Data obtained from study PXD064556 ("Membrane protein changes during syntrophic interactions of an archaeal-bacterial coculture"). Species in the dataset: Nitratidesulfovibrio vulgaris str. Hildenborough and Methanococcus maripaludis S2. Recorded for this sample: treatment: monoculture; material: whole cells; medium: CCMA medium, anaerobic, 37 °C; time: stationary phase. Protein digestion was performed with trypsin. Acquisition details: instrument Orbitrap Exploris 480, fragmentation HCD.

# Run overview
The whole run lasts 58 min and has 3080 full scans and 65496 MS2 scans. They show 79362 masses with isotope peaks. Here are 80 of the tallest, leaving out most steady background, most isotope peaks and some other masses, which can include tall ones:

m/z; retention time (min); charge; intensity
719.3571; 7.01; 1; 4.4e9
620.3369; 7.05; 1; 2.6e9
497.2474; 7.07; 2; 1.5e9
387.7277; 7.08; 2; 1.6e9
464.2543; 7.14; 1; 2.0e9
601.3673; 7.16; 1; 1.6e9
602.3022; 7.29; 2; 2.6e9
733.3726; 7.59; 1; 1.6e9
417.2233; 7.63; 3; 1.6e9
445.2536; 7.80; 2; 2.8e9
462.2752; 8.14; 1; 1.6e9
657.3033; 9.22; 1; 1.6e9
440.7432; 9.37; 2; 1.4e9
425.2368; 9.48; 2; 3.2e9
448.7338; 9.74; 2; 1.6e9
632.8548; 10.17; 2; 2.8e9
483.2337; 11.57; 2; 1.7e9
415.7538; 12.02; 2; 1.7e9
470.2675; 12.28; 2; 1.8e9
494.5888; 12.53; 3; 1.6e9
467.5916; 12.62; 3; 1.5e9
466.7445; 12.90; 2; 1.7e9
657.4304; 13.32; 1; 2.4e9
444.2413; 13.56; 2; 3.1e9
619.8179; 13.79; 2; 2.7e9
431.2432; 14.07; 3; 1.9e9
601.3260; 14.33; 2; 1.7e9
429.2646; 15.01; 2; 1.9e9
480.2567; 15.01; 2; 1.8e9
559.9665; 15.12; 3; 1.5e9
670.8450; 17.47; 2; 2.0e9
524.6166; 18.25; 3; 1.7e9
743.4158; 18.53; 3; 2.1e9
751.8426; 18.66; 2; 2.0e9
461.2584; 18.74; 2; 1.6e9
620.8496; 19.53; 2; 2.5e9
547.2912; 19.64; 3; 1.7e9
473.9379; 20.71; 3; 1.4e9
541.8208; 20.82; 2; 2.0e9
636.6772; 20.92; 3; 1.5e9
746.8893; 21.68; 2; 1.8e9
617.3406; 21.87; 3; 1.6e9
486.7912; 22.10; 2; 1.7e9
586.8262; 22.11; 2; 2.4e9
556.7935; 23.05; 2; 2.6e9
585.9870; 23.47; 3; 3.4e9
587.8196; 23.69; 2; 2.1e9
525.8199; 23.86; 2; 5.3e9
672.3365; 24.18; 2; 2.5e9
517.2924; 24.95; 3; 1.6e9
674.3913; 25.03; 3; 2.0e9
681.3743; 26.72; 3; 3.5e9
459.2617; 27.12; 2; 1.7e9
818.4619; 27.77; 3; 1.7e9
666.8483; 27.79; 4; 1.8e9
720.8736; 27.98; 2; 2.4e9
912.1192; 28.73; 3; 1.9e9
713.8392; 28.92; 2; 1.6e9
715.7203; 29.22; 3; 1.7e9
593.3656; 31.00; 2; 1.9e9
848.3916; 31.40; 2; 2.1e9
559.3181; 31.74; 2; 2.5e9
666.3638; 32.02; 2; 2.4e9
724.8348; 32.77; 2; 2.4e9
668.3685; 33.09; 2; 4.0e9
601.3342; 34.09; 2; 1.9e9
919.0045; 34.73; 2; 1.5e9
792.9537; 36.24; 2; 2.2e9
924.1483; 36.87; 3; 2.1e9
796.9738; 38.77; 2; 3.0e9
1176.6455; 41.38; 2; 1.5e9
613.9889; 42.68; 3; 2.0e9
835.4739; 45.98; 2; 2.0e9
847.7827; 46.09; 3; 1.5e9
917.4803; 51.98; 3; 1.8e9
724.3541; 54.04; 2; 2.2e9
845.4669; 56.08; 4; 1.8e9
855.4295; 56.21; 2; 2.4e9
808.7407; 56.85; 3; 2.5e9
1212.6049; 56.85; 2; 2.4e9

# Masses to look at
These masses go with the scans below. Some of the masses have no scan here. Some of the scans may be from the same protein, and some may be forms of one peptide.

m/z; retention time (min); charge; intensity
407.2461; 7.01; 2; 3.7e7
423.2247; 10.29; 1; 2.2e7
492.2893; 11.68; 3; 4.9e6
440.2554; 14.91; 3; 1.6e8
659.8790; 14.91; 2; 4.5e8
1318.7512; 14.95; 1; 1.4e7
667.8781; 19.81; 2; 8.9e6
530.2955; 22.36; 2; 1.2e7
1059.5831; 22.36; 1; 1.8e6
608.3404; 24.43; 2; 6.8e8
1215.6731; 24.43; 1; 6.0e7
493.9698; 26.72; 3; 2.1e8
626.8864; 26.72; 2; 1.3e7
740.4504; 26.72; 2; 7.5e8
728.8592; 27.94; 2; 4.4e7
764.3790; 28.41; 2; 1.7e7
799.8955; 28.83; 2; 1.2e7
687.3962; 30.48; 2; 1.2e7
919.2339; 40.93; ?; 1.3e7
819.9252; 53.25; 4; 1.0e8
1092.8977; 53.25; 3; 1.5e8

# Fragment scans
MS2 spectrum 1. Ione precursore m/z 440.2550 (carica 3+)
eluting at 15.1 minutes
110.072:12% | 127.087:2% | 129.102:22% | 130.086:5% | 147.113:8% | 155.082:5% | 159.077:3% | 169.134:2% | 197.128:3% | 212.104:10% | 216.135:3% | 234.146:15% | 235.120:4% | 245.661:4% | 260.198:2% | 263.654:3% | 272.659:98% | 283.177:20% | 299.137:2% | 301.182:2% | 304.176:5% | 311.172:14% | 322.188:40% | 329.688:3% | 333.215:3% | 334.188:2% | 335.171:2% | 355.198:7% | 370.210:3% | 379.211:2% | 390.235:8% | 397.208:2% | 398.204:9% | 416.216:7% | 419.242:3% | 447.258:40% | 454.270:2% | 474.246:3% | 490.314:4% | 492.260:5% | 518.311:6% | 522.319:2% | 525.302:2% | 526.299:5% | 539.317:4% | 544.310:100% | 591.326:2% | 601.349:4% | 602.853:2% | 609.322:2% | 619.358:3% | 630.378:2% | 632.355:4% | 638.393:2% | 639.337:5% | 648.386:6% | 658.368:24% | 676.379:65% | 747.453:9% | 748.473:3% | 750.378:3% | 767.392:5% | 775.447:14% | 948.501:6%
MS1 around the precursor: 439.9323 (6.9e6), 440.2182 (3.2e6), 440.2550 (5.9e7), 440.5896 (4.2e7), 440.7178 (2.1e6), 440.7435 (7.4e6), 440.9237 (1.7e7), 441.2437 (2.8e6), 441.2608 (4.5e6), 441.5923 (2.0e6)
Peptide call: AIHPVTGVPGGVSK
Match confidence: very strong, 99%
Source protein: F420-non-reducing hydrogenase subunit alpha (vhuA, Q6LWL5)
Assigned peaks: imm(H) at 110.072, PG-CO internal at 127.087, y1-H2O at 129.102, y1-NH3 at 130.086, y1 at 147.113, PG internal at 155.082, TG internal at 159.077, PV-CO internal at 169.134, PV internal at 197.128, PGG internal at 212.104, y2-H2O at 216.135, y2 at 234.146, HP internal at 235.120, y6-H2O++ at 263.654, y6++ at 272.659, b3-H2O at 304.176, GVPG internal at 311.172, b3 at 322.188, b7-H2O++ at 329.688, y3 at 333.215, HPV internal at 334.188, PVTG internal at 355.198, y4 at 390.235, PGGVS internal at 398.204, b4 at 419.242, y5 at 447.258, PVTGV internal at 454.270, a5 at 490.314, b5 at 518.311, y6-H2O at 526.299, y6 at 544.310, b6-H2O at 601.349, b6 at 619.358, a7 at 648.386, b7-H2O at 658.368, b7 at 676.379, a8 at 747.453, b8 at 775.447

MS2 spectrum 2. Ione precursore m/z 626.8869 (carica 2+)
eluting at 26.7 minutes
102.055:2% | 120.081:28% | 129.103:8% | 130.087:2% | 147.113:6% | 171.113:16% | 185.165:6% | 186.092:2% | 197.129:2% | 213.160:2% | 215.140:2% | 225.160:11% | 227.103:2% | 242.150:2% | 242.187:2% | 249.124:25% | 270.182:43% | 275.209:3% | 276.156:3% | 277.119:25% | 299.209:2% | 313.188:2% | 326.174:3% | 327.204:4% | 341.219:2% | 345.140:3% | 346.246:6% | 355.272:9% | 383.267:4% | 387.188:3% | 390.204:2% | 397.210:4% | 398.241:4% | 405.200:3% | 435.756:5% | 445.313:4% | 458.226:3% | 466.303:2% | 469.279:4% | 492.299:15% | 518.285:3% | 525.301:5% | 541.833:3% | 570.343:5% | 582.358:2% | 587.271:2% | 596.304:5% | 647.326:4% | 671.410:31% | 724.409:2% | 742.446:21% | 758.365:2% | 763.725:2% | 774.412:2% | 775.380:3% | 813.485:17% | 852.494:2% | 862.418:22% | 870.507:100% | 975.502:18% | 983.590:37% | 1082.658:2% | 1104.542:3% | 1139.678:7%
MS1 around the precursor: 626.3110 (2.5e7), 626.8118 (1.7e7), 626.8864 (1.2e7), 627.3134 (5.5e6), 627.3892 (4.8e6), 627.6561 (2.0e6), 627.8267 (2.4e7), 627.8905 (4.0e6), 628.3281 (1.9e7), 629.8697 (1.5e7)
Peptide call: IGVIGAAPEVAKK
Match confidence: very strong, 99%
Source protein: F420-non-reducing hydrogenase subunit alpha (vhuA, Q6LWL5)
Assigned peaks: imm(E) at 102.055, y1-H2O at 129.103, y1-NH3 at 130.087, y1 at 147.113, b2 at 171.113, VI-CO internal at 185.165, VI internal at 213.160, PE internal at 227.103, IGA internal at 242.150, a3 at 242.187, b3 at 270.182, y2 at 275.209, VAK internal at 299.209, IGAA internal at 313.188, PEV internal at 326.174, y6-H2O++ at 327.204, VIGA internal at 341.219, y3 at 346.246, a4 at 355.272, b4 at 383.267, APEV internal at 397.210, y8-H2O++ at 398.241, y9++ at 435.756, y4 at 445.313, y10++ at 492.299, PEVAK internal at 525.301, y11++ at 541.833, y12++ at 570.343, b7 at 582.358, y6 at 671.410, y7 at 742.446, y8 at 813.485, y9-H2O at 852.494, y9 at 870.507, y10 at 983.590, y11 at 1082.658, y12 at 1139.678

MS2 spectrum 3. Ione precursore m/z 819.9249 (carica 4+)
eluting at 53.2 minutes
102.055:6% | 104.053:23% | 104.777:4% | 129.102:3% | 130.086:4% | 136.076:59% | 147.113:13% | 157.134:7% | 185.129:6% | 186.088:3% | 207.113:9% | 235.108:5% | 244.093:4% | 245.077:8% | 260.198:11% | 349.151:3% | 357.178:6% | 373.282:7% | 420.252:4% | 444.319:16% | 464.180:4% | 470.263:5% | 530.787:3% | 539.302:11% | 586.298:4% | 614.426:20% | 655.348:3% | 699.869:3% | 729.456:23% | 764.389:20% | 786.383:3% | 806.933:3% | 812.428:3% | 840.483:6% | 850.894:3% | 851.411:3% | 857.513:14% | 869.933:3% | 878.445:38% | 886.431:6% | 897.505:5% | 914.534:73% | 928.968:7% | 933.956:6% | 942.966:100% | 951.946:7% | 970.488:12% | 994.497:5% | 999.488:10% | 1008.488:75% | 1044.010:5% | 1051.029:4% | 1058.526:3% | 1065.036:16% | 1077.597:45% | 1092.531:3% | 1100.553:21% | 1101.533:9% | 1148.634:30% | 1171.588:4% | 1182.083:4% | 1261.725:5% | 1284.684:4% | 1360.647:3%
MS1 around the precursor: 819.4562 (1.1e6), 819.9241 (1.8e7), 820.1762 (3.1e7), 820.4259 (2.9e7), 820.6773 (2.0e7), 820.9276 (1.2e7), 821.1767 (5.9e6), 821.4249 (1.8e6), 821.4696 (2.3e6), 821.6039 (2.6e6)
Peptide call: ALSEEKRDELLNEIDEMIAYGQDGIALIK
Match confidence: very strong, 99%
Source protein: F420-non-reducing hydrogenase subunit alpha (vhuA, Q6LWL5)
Assigned peaks: imm(E) at 102.055, imm(M) at 104.053, y1-H2O at 129.102, y1-NH3 at 130.086, imm(Y) at 136.076, y1 at 147.113, a2 at 157.134, b2 at 185.129, GQ internal at 186.088, AY-CO internal at 207.113, AY internal at 235.108, NE internal at 244.093, DE internal at 245.077, y2 at 260.198, YGQ internal at 349.151, LNE internal at 357.178, y3 at 373.282, y8-H2O++ at 420.252, y4 at 444.319, YGQD internal at 464.180, ELLN internal at 470.263, y10-NH3++ at 530.787, y10++ at 539.302, b10++ at 586.298, y6 at 614.426, b12++ at 699.869, y7 at 729.456, b13++ at 764.389, y8-NH3 at 840.483, y8 at 857.513, b15-NH3++ at 869.933, b15++ at 878.445, y9-NH3 at 897.505, y9 at 914.534, b16-H2O++ at 933.956, b16++ at 942.966, b17-H2O++ at 999.488, b17++ at 1008.488, b18++ at 1065.036, y10 at 1077.597, b19++ at 1100.553, y11 at 1148.634, b20++ at 1182.083, y12 at 1261.725, b11 at 1284.684, b24++ at 1360.647

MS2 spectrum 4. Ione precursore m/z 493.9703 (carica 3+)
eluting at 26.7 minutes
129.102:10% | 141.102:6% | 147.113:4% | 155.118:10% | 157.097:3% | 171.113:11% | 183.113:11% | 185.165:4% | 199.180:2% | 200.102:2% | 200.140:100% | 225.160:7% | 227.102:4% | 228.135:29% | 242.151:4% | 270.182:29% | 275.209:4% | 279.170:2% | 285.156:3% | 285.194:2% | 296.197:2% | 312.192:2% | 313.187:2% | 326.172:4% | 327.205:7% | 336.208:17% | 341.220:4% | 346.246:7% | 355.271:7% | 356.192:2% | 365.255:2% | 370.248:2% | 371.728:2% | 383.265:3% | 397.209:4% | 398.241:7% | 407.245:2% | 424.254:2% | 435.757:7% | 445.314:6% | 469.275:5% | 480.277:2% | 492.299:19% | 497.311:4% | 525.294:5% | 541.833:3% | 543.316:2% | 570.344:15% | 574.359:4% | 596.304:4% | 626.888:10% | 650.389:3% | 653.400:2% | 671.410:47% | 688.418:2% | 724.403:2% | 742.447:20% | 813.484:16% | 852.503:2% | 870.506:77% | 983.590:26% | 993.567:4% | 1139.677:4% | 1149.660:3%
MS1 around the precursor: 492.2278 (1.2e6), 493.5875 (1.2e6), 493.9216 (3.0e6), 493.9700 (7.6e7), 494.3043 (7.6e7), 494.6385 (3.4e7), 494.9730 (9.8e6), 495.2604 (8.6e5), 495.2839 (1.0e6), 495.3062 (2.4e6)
Against scan 2, the neutral mass is about 227.13 Da heavier. The two peak together, so the shorter may have broken off the longer in the ion source. Shared peaks include scan 2's y8, y9, y9++, y10, y10++, y11++, y12 and y12++. Moved by the same mass: that scan's b2 to 398.241 (b4 here), b3 to 497.311 (b5 here).
Peptide call: NIIGVIGAAPEVAKK
Match confidence: very strong, 99%
Source protein: F420-non-reducing hydrogenase subunit alpha (vhuA, Q6LWL5)
Assigned peaks: y1-H2O at 129.102, y1 at 147.113, GV internal at 157.097, IG internal at 171.113, GAA internal at 200.102, a2 at 200.140, PE internal at 227.102, b2 at 228.135, IGA internal at 242.151, IGV internal at 270.182, y2 at 275.209, y5-NH3++ at 279.170, IGAA internal at 313.187, PEV internal at 326.172, y6-H2O++ at 327.205, y6++ at 336.208, b3 at 341.220, y3 at 346.246, a4 at 370.248, y7++ at 371.728, IIGV internal at 383.265, APEV internal at 397.209, b4 at 398.241, y8++ at 407.245, y9++ at 435.757, y4 at 445.314, y10++ at 492.299, b5 at 497.311, y11++ at 541.833, y12++ at 570.344, y5 at 574.359, y13++ at 626.888, b7-NH3 at 650.389, y6-H2O at 653.400, y6 at 671.410, y7 at 742.447, y8 at 813.484, y9-H2O at 852.503, y9 at 870.506, y10 at 983.590, y12 at 1139.677

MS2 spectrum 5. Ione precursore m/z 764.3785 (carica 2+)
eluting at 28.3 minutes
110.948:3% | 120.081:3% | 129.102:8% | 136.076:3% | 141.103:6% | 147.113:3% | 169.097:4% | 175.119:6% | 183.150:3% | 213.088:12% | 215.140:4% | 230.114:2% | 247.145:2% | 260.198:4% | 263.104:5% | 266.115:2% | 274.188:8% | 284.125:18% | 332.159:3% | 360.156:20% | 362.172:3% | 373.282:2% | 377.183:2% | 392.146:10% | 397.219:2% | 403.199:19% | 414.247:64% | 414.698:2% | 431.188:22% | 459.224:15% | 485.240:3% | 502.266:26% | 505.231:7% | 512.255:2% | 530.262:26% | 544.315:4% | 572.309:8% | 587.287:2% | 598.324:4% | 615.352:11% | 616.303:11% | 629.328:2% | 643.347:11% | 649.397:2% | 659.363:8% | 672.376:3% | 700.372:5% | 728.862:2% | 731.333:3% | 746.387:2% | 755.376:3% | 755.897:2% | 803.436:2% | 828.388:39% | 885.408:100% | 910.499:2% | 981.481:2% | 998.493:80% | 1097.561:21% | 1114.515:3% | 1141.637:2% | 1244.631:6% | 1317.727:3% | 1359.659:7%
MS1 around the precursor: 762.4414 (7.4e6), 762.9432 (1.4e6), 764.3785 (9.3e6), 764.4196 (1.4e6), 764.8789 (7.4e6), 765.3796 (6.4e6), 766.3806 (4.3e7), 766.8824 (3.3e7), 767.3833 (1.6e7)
Peptide call: APDFVLGPDSDPAAR
Match confidence: very strong, 99%
Source protein: F420-non-reducing hydrogenase subunit alpha (vhuA, Q6LWL5)
Assigned peaks: imm(F) at 120.081, a2 at 141.103, b2 at 169.097, y1 at 175.119, PD internal at 213.088, FV internal at 247.145, DF internal at 263.104, b3-H2O at 266.115, b3 at 284.125, PDF internal at 360.156, DFV internal at 362.172, y4-NH3 at 397.219, y4 at 414.247, y8++ at 414.698, PDFV internal at 459.224, a5 at 502.266, b5-H2O at 512.255, b5 at 530.262, PDFVL internal at 572.309, a6 at 615.352, y6 at 616.303, PDFVLG internal at 629.328, b6 at 643.347, a7 at 672.376, b7 at 700.372, y14++ at 728.862, y7 at 731.333, precursor-H2O++ at 755.376, y8 at 828.388, y9 at 885.408, y10 at 998.493, y11 at 1097.561, b11 at 1114.515, y12 at 1244.631, y13 at 1359.659

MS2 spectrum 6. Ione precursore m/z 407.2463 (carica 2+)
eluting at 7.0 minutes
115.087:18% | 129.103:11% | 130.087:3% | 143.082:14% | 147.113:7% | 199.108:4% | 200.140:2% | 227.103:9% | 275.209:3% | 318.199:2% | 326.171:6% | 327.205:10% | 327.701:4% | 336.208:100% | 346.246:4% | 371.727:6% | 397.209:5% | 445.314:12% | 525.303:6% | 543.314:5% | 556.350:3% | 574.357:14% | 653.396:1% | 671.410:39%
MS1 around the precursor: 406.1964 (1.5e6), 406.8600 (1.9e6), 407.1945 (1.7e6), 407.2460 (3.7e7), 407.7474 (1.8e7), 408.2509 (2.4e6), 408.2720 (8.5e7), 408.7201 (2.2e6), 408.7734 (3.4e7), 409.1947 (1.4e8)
Relative to scan 2, the neutral mass is about 439.28 Da lighter. The peaks in common include scan 2's y1, y2, y3, y4 and y6. Shifted by that mass: that scan's b7 to 143.082 (b2 here).
Peptide call: AAPEVAKK
Match confidence: very strong, 99%
Source protein: F420-non-reducing hydrogenase subunit alpha (vhuA, Q6LWL5)
Assigned peaks: a2 at 115.087, y1-H2O at 129.103, y1-NH3 at 130.087, b2 at 143.082, y1 at 147.113, PE-CO internal at 199.108, AK internal at 200.140, PE internal at 227.103, y2 at 275.209, PEV internal at 326.171, y6-H2O++ at 327.205, y6++ at 336.208, y3 at 346.246, y7++ at 371.727, APEV internal at 397.209, y4 at 445.314, PEVAK internal at 525.303, y5-H2O at 556.350, y5 at 574.357, y6-H2O at 653.396, y6 at 671.410

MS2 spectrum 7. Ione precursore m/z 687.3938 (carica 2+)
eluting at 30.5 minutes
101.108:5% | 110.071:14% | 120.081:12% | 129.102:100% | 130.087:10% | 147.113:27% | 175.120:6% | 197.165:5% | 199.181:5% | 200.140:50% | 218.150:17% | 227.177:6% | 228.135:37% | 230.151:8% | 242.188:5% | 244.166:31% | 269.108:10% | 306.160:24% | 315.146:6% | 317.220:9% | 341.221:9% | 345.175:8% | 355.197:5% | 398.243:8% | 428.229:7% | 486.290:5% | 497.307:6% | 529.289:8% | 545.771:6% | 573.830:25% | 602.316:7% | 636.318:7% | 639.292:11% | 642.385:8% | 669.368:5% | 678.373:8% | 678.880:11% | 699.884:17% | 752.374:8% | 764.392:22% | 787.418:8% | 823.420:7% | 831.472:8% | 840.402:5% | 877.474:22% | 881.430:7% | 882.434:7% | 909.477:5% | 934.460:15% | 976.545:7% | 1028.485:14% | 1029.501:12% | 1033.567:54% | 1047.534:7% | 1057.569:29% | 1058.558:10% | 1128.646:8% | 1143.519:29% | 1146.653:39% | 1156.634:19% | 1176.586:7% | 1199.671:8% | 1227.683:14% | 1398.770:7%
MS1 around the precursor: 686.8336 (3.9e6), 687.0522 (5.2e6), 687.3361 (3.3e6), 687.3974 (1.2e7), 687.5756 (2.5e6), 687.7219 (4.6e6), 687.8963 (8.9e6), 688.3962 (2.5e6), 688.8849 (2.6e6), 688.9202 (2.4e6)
Relative to scan 4, this peptide measures about 106.12 Da lighter. Recurring here: scan 4's b2, b3, b4, b5 and y1. Shifted by that mass, divided by the ion's charge: scan 4's y9 to 764.392 (y8 here), y10 to 877.474 (y9 here), y12 to 1033.567 (y11 here), y13++ to 573.830 (y12++ here).
Peptide call: NIIGVIGAAPEVAK with a sodium ion in place of a proton (+21.982 Da); the site is not settled
Match confidence: strong, 90%
Source protein: F420-non-reducing hydrogenase subunit alpha (vhuA, Q6LWL5)
Assigned peaks: imm(K) at 101.108, y1-H2O at 129.102, y1-NH3 at 130.087, y1 at 147.113, II-CO internal at 199.181, a2 at 200.140, y2 at 218.150, II internal at 227.177, b2 at 228.135, y3 at 317.220, b3 at 341.221, b4 at 398.243, b5 at 497.307, y12++ at 573.830, precursor-NH3++ at 678.880, y8 at 764.392, y9 at 877.474, y10 at 976.545, y11 at 1033.567, b11 at 1057.569, y12-H2O at 1128.646, y12 at 1146.653, b12 at 1156.634, a13 at 1199.671, b13 at 1227.683

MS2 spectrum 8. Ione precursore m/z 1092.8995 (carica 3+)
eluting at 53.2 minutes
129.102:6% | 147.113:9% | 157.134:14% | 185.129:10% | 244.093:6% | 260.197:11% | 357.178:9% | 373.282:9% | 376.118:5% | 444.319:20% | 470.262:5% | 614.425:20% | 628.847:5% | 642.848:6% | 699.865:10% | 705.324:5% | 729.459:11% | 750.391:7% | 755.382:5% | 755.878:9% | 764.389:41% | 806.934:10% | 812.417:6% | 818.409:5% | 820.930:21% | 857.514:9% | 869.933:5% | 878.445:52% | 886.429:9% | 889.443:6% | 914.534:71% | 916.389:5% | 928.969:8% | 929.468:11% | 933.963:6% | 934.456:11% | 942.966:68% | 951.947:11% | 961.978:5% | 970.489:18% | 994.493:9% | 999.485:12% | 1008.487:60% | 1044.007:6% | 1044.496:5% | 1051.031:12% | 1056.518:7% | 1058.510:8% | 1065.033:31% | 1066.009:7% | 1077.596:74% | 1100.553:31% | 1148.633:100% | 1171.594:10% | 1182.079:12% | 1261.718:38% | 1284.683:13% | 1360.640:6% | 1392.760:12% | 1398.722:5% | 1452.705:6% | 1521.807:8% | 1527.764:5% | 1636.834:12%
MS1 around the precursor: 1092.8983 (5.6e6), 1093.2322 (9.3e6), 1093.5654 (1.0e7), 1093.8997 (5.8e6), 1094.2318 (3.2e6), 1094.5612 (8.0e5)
The same neutral mass as scan 3, in a different charge state and at about the same time. Shared peaks include that scan's y4, y6, y7, y8, y9, y10, y11 and y12.
Peptide call: ALSEEKRDELLNEIDEMIAYGQDGIALIK
Match confidence: very strong, 99%
Source protein: F420-non-reducing hydrogenase subunit alpha (vhuA, Q6LWL5)
Assigned peaks: y1-H2O at 129.102, y1 at 147.113, a2 at 157.134, b2 at 185.129, NE internal at 244.093, y2 at 260.197, LNE internal at 357.178, y3 at 373.282, DEM internal at 376.118, y4 at 444.319, ELLN internal at 470.262, y6 at 614.425, b11++ at 642.848, b12++ at 699.865, y7 at 729.459, b13-H2O++ at 755.382, b13-NH3++ at 755.878, b13++ at 764.389, b14-NH3++ at 812.417, b14++ at 820.930, y8 at 857.514, b15-NH3++ at 869.933, b15++ at 878.445, y9 at 914.534, b8 at 929.468, b16-H2O++ at 933.963, b16-NH3++ at 934.456, b16++ at 942.966, b17-H2O++ at 999.485, b17++ at 1008.487, b18-NH3++ at 1056.518, b9 at 1058.510, b18++ at 1065.033, y10 at 1077.596, b19++ at 1100.553, y11 at 1148.633, b10 at 1171.594, b20++ at 1182.079, y12 at 1261.718, b11 at 1284.683, b24++ at 1360.640, y13 at 1392.760, b12 at 1398.722, b26++ at 1452.705, y14 at 1521.807, b13 at 1527.764, y15 at 1636.834

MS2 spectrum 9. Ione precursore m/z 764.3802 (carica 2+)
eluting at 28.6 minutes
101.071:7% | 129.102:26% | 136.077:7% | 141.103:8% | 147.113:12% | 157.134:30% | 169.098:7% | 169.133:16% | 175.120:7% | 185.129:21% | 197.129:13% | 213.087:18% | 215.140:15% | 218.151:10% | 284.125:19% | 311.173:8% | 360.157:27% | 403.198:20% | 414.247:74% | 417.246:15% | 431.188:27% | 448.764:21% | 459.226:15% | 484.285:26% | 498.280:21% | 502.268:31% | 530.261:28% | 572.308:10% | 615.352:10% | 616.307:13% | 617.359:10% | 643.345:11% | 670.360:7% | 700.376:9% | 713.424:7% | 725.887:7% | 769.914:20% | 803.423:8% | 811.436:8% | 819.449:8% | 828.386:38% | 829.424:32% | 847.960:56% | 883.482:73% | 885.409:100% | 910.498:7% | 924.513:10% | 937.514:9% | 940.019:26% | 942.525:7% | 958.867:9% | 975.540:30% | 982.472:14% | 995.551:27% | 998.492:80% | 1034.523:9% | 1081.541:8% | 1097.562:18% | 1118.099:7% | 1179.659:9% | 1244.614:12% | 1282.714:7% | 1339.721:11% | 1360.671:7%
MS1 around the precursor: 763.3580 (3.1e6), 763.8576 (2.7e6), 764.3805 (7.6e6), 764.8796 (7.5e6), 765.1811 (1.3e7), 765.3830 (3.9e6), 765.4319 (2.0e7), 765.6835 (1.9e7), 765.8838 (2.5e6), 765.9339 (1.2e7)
The same precursor as scan 5 and at about the same time. Recurring here: that scan's b7, y1, y4, y6, y8, y9, y10 and y11.
Peptide call: APDFVLGPDSDPAAR
Match confidence: very strong, 99%
Source protein: F420-non-reducing hydrogenase subunit alpha (vhuA, Q6LWL5)
Assigned peaks: a2 at 141.103, b2 at 169.098, y1 at 175.120, b3 at 284.125, PDF internal at 360.157, a4 at 403.198, y4 at 414.247, b4 at 431.188, PDFV internal at 459.226, a5 at 502.268, b5 at 530.261, PDFVL internal at 572.308, a6 at 615.352, y6 at 616.307, b6 at 643.345, b7 at 700.376, y8 at 828.386, y9 at 885.409, y10 at 998.492, y11 at 1097.562

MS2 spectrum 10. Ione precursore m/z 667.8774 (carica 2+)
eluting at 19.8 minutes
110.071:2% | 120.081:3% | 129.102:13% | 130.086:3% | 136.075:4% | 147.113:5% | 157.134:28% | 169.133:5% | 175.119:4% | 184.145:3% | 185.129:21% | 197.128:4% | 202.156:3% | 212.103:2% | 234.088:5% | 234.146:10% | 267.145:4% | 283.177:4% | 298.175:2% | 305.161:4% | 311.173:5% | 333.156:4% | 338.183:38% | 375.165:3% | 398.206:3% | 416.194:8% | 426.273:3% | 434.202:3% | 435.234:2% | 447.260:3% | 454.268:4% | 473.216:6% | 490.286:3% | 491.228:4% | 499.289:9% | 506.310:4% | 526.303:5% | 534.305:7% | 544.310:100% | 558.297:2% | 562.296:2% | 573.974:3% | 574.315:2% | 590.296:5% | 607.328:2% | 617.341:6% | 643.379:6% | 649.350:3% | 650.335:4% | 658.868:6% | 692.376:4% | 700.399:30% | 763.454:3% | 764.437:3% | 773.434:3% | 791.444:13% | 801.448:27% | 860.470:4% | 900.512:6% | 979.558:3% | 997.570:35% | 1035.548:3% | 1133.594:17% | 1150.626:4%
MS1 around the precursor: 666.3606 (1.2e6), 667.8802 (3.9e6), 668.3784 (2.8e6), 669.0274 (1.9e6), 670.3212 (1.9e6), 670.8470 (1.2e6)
Compared with scan 1, this peptide measures about 16.00 Da heavier. The peaks in common include scan 1's y1, y2, y5 and y6. Moved by the same mass: scan 1's b3 to 338.183, b4 to 435.234, b5 to 534.305, b7 to 692.376, b8 to 791.444.
Peptide call: AIH(ox)PVTGVPGGVSK
Match confidence: strong, 90%
Source protein: F420-non-reducing hydrogenase subunit alpha (vhuA, Q6LWL5)
Assigned peaks: imm(H) at 110.071, y1-H2O at 129.102, y1-NH3 at 130.086, y1 at 147.113, a2 at 157.134, PV-CO internal at 169.133, b2 at 185.129, PV internal at 197.128, PGG internal at 212.103, y2 at 234.146, IH(ox) internal at 267.145, PVT internal at 298.175, GVPG internal at 311.173, b3 at 338.183, PGGVS internal at 398.206, b4 at 435.234, y5 at 447.260, PVTGV internal at 454.268, y11-H2O++ at 490.286, y11++ at 499.289, a5 at 506.310, y6-H2O at 526.303, b5 at 534.305, y6 at 544.310, b6-H2O at 617.341, y7 at 643.379, precursor-H2O++ at 658.868, b7 at 692.376, y8 at 700.399, b8-H2O at 773.434, b8 at 791.444, y9 at 801.448, y10 at 900.512, y11-H2O at 979.558, y11 at 997.570, y12-NH3 at 1133.594, y12 at 1150.626

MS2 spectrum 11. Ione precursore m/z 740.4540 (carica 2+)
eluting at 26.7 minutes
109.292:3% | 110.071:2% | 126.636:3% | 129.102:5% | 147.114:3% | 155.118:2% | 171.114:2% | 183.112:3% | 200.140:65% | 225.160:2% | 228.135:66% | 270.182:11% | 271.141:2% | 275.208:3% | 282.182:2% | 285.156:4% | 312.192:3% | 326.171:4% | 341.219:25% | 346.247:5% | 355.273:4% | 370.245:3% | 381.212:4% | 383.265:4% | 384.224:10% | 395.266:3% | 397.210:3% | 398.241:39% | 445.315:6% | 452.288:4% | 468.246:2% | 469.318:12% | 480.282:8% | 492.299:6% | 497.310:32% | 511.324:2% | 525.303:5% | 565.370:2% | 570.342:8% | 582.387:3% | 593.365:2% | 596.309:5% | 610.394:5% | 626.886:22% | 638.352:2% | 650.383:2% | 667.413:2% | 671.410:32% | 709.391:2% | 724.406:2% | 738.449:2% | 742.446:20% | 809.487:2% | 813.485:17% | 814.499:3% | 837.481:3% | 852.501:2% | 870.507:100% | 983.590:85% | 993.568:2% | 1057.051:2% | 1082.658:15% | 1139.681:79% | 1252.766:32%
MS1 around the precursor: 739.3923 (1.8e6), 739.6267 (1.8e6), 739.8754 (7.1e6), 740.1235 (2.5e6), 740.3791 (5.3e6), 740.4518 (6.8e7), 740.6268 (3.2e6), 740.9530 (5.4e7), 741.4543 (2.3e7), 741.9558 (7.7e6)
The same neutral mass as scan 4, in a different charge state and at about the same time. Shared peaks include that scan's y7, y8, y9, y10, y10++, y12, y12++ and y13++.
Peptide call: NIIGVIGAAPEVAKK
Match confidence: very strong, 99%
Source protein: F420-non-reducing hydrogenase subunit alpha (vhuA, Q6LWL5)
Assigned peaks: y1-H2O at 129.102, y1 at 147.114, IG internal at 171.114, a2 at 200.140, b2 at 228.135, IGV internal at 270.182, y2 at 275.208, PEV internal at 326.171, b3 at 341.219, y3 at 346.247, a4 at 370.245, b4-NH3 at 381.212, IIGV internal at 383.265, APEV internal at 397.210, b4 at 398.241, y4 at 445.315, a5 at 469.318, b5-NH3 at 480.282, y10++ at 492.299, b5 at 497.310, PEVAK internal at 525.303, y12++ at 570.342, b6-NH3 at 593.365, b6 at 610.394, y13++ at 626.886, b7-NH3 at 650.383, b7 at 667.413, y6 at 671.410, b8 at 738.449, y7 at 742.446, b9 at 809.487, y8 at 813.485, y9-H2O at 852.501, y9 at 870.507, y10 at 983.590, y11 at 1082.658, y12 at 1139.681, y13 at 1252.766

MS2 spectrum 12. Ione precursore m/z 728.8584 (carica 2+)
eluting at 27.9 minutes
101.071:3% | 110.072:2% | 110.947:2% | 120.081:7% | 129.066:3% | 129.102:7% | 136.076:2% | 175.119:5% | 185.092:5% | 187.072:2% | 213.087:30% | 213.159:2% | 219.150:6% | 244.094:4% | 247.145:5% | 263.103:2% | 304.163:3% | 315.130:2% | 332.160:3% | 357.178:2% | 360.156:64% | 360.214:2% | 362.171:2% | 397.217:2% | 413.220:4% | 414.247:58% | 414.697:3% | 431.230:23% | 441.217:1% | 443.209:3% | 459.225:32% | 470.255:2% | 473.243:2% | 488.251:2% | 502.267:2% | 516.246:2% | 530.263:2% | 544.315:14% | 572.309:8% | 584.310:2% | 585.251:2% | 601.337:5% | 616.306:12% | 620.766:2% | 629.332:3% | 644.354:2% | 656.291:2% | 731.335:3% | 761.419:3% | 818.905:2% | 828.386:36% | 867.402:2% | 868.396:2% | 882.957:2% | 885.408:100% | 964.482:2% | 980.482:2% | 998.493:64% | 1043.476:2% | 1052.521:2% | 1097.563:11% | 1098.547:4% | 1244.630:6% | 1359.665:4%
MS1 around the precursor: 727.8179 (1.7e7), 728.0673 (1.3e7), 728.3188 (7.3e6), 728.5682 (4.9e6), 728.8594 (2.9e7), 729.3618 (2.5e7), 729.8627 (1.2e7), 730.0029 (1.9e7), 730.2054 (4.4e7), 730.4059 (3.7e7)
Compared with scan 5, this peptide measures about 71.04 Da lighter. The peaks in common include scan 5's y7, y8, y8++, y9, y10, y11, y12 and y13. Moved by the same mass: that scan's b3 to 213.087 (b2 here), b5 to 459.225 (b4 here), b6 to 572.309 (b5 here), b7 to 629.332 (b6 here), b11 to 1043.476 (b10 here).
Peptide call: PDFVLGPDSDPAAR
Match confidence: very strong, 99%
Source protein: F420-non-reducing hydrogenase subunit alpha (vhuA, Q6LWL5)
Assigned peaks: imm(F) at 120.081, y1 at 175.119, a2 at 185.092, b2 at 213.087, VL internal at 213.159, FV-CO internal at 219.150, FV internal at 247.145, DF internal at 263.103, a3 at 332.160, b3 at 360.156, DFV internal at 362.171, y4-NH3 at 397.217, y4 at 414.247, y8++ at 414.697, a4 at 431.230, b4-H2O at 441.217, y9++ at 443.209, b4 at 459.225, a5 at 544.315, b5 at 572.309, a6 at 601.337, y6 at 616.306, b6 at 629.332, y7 at 731.335, y8 at 828.386, y9-H2O at 867.402, y9 at 885.408, y10-H2O at 980.482, y10 at 998.493, b10 at 1043.476, y11 at 1097.563, y12 at 1244.630, y13 at 1359.665

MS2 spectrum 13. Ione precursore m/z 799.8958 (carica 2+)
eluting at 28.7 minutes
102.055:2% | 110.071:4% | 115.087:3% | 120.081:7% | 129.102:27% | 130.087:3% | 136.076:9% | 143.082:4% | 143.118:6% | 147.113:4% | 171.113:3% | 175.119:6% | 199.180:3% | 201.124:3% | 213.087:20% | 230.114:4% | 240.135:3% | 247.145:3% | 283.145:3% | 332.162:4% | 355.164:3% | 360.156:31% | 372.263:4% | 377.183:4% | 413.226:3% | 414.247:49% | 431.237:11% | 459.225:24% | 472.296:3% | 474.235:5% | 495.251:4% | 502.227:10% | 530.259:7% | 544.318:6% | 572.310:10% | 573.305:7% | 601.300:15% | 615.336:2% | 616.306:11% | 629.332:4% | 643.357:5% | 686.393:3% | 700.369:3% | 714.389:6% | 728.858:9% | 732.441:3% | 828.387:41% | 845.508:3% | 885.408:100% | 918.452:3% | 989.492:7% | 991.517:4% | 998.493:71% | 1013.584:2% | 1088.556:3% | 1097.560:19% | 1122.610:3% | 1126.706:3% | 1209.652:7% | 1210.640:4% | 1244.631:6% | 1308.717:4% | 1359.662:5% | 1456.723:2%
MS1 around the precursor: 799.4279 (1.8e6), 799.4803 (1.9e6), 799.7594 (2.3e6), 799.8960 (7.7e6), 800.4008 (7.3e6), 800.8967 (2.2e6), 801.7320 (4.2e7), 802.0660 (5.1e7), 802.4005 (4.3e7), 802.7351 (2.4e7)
Relative to scan 9, the neutral mass is about 71.03 Da heavier. Recurring here: scan 9's y1, y4, y6, y8, y9, y10 and y11. Shifted by that mass: scan 9's b2 to 240.135 (b3 here), b3 to 355.164 (b4 here), b4 to 502.227 (b5 here), b5 to 601.300 (b6 here), b6 to 714.389 (b7 here).
Peptide call: AAPDFVLGPDSDPAAR
Match confidence: very strong, 99%
Source protein: F420-non-reducing hydrogenase subunit alpha (vhuA, Q6LWL5)
Assigned peaks: a2 at 115.087, imm(F) at 120.081, b2 at 143.082, LG-CO internal at 143.118, LG internal at 171.113, y1 at 175.119, PD internal at 213.087, b3 at 240.135, FV internal at 247.145, b4 at 355.164, PDF internal at 360.156, y4 at 414.247, PDFV internal at 459.225, a5 at 474.235, b5 at 502.227, PDFVL internal at 572.310, a6 at 573.305, b6 at 601.300, y6 at 616.306, PDFVLG internal at 629.332, a7 at 686.393, b7 at 714.389, y14++ at 728.858, y8 at 828.387, y9 at 885.408, y10 at 998.493, y11 at 1097.560, y12 at 1244.631, y13 at 1359.662, y14 at 1456.723

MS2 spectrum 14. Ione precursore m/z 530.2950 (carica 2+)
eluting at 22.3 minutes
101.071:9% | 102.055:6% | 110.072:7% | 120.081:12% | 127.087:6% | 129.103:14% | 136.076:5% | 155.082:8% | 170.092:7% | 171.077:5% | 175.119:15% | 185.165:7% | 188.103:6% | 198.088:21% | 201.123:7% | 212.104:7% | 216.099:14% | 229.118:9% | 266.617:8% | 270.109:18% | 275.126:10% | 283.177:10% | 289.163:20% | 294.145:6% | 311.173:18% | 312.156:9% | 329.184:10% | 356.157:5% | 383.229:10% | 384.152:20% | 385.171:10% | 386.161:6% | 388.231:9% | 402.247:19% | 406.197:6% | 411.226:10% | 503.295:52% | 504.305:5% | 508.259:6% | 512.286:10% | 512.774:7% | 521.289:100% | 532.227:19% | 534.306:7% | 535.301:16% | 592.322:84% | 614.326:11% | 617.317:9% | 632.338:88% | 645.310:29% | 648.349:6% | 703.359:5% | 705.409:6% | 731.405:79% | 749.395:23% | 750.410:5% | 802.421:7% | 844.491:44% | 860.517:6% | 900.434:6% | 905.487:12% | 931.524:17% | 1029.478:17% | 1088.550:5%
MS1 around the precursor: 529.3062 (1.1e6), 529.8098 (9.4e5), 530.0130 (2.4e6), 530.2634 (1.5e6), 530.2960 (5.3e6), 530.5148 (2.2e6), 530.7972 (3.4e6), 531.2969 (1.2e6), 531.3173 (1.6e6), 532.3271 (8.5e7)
Peptide call: QSIVETIGGR
Match confidence: very strong, 99%
Source protein: F420-non-reducing hydrogenase subunit alpha (vhuA, Q6LWL5)
Assigned peaks: a1 at 101.071, imm(E) at 102.055, y1 at 175.119, a2 at 188.103, b2-H2O at 198.088, SI internal at 201.123, b2 at 216.099, VE internal at 229.118, y3 at 289.163, b3-H2O at 311.173, b3-NH3 at 312.156, b3 at 329.184, y4 at 402.247, b4-NH3 at 411.226, y5 at 503.295, precursor-H2O++ at 521.289, y6-H2O at 614.326, y6 at 632.338, y7 at 731.405, y8 at 844.491, y9 at 931.524

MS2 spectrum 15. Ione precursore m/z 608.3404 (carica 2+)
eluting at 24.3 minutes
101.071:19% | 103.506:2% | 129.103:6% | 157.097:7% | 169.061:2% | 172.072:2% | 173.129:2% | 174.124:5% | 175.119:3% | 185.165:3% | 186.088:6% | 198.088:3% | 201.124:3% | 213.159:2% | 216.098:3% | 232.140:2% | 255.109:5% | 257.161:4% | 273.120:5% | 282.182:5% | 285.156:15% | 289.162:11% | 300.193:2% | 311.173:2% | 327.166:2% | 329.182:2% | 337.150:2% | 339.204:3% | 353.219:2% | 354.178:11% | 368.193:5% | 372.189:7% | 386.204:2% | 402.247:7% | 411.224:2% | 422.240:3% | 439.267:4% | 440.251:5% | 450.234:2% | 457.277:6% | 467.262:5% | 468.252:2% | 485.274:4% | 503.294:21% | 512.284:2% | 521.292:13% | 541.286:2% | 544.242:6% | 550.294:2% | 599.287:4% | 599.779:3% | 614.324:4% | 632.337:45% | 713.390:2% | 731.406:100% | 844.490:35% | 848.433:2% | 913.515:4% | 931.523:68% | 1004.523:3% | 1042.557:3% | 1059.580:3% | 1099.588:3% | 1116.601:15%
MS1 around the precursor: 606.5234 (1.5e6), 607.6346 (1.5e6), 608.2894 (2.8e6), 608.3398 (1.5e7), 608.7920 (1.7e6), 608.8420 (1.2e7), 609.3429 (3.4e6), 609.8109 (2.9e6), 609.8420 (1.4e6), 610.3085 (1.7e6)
Relative to scan 14, the neutral mass is about 156.09 Da heavier. Shared peaks include scan 14's y1, y3, y4, y5, y6, y7, y8 and y9. Shifted by that mass: that scan's b2 to 372.189 (b4 here), b3 to 485.274 (b5 here).
Peptide call: VGQSIVETIGGR
Match confidence: very strong, 99%
Source protein: F420-non-reducing hydrogenase subunit alpha (vhuA, Q6LWL5)
Assigned peaks: imm(Q) at 101.071, a2 at 129.103, b2 at 157.097, SI-CO internal at 173.129, y1 at 175.119, IV-CO internal at 185.165, GQ internal at 186.088, QS-H2O internal at 198.088, SI internal at 201.124, IV internal at 213.159, QS internal at 216.098, y2 at 232.140, GQS-H2O internal at 255.109, a3 at 257.161, GQS internal at 273.120, SIV-H2O internal at 282.182, b3 at 285.156, y3 at 289.162, SIV internal at 300.193, QSI-H2O internal at 311.173, QSI internal at 329.182, b4-H2O at 354.178, b4 at 372.189, GQSI internal at 386.204, y4 at 402.247, a5 at 457.277, b5-H2O at 467.262, b5 at 485.274, y5 at 503.294, y10-H2O++ at 521.292, y11-NH3++ at 550.294, y6-H2O at 614.324, y6 at 632.337, b7 at 713.390, y7 at 731.406, y8 at 844.490, y9-H2O at 913.515, y9 at 931.523, y10-NH3 at 1042.557, y10 at 1059.580, y11 at 1116.601

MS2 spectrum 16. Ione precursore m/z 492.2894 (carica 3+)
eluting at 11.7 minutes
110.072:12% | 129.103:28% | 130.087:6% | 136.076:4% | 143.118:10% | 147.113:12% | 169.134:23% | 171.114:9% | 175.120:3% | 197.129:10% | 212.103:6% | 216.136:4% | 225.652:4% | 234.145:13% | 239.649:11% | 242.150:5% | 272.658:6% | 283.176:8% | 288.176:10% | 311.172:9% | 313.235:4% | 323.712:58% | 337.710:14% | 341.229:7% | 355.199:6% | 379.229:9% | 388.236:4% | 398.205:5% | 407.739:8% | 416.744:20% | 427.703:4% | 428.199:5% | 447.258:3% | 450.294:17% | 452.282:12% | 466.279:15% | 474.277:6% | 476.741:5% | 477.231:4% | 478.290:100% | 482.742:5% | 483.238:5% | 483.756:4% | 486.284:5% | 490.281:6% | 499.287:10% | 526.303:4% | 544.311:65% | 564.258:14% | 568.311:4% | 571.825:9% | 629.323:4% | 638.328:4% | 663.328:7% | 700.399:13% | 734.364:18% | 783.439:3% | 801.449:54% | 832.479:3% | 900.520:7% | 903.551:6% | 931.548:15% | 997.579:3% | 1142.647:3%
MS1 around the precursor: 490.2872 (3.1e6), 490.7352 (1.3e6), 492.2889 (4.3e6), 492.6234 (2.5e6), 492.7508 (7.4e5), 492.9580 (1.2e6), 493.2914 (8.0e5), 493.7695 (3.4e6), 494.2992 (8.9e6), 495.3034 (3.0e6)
Compared with scan 1, the neutral mass is about 156.10 Da heavier. The peaks in common include scan 1's y1, y2, y5, y6 and y6++. Moved by the same mass: scan 1's b3 to 478.290 (b4 here), b7 to 832.479 (b8 here), b8 to 931.548 (b9 here).
Peptide call: RAIHPVTGVPGGVSK
Match confidence: very strong, 99%
Source protein: F420-non-reducing hydrogenase subunit alpha (vhuA, Q6LWL5)
Assigned peaks: imm(H) at 110.072, y1-H2O at 129.103, y1-NH3 at 130.087, y1 at 147.113, PV-CO internal at 169.134, PV internal at 197.129, PGG internal at 212.103, y2-H2O at 216.136, y2 at 234.145, b4++ at 239.649, y6++ at 272.658, b5++ at 288.176, GVPG internal at 311.172, a3 at 313.235, b6++ at 337.710, b3 at 341.229, PVTG internal at 355.199, b7-H2O++ at 379.229, b7++ at 388.236, PGGVS internal at 398.205, b8-H2O++ at 407.739, b8++ at 416.744, y5 at 447.258, a4 at 450.294, b9++ at 466.279, b4 at 478.290, precursor-H2O+++ at 486.284, y11-H2O++ at 490.281, y11++ at 499.287, y6-H2O at 526.303, y6 at 544.311, b12++ at 571.825, y8 at 700.399, y9-H2O at 783.439, y9 at 801.449, b8 at 832.479, y10 at 900.520, a9 at 903.551, b9 at 931.548, y11 at 997.579, b12 at 1142.647

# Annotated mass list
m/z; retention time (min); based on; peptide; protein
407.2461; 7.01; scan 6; AAPEVAKK; vhuA
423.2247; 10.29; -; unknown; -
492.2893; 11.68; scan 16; RAIHPVTGVPGGVSK; vhuA
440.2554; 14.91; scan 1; AIHPVTGVPGGVSK; vhuA
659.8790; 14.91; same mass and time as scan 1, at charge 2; AIHPVTGVPGGVSK; vhuA
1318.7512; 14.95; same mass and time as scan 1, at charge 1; AIHPVTGVPGGVSK; vhuA
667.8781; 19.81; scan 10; AIH(ox)PVTGVPGGVSK; vhuA
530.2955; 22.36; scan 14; QSIVETIGGR; vhuA
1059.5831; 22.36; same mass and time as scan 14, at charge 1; QSIVETIGGR; vhuA
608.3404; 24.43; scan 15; VGQSIVETIGGR; vhuA
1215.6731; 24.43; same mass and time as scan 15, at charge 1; VGQSIVETIGGR; vhuA
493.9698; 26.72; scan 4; NIIGVIGAAPEVAKK; vhuA
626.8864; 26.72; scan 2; IGVIGAAPEVAKK; vhuA
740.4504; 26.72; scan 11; NIIGVIGAAPEVAKK; vhuA
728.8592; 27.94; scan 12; PDFVLGPDSDPAAR; vhuA
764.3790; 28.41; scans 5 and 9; APDFVLGPDSDPAAR; vhuA
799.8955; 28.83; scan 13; AAPDFVLGPDSDPAAR; vhuA
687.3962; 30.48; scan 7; NIIGVIGAAPEVAK + a sodium ion in place of a proton (+21.982 Da) (site open); vhuA
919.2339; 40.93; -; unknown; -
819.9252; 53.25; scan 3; ALSEEKRDELLNEIDEMIAYGQDGIALIK; vhuA
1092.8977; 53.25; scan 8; ALSEEKRDELLNEIDEMIAYGQDGIALIK; vhuA

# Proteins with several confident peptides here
- Scans 1, 2, 3, 4, 5, 6, 7, 8, 9, 10, 11, 12, 13, 14, 15 and 16: 12 peptides of F420-non-reducing hydrogenase subunit alpha (vhuA, Q6LWL5). These scans cover residues 112-142 and 149-203 of its 418 residues.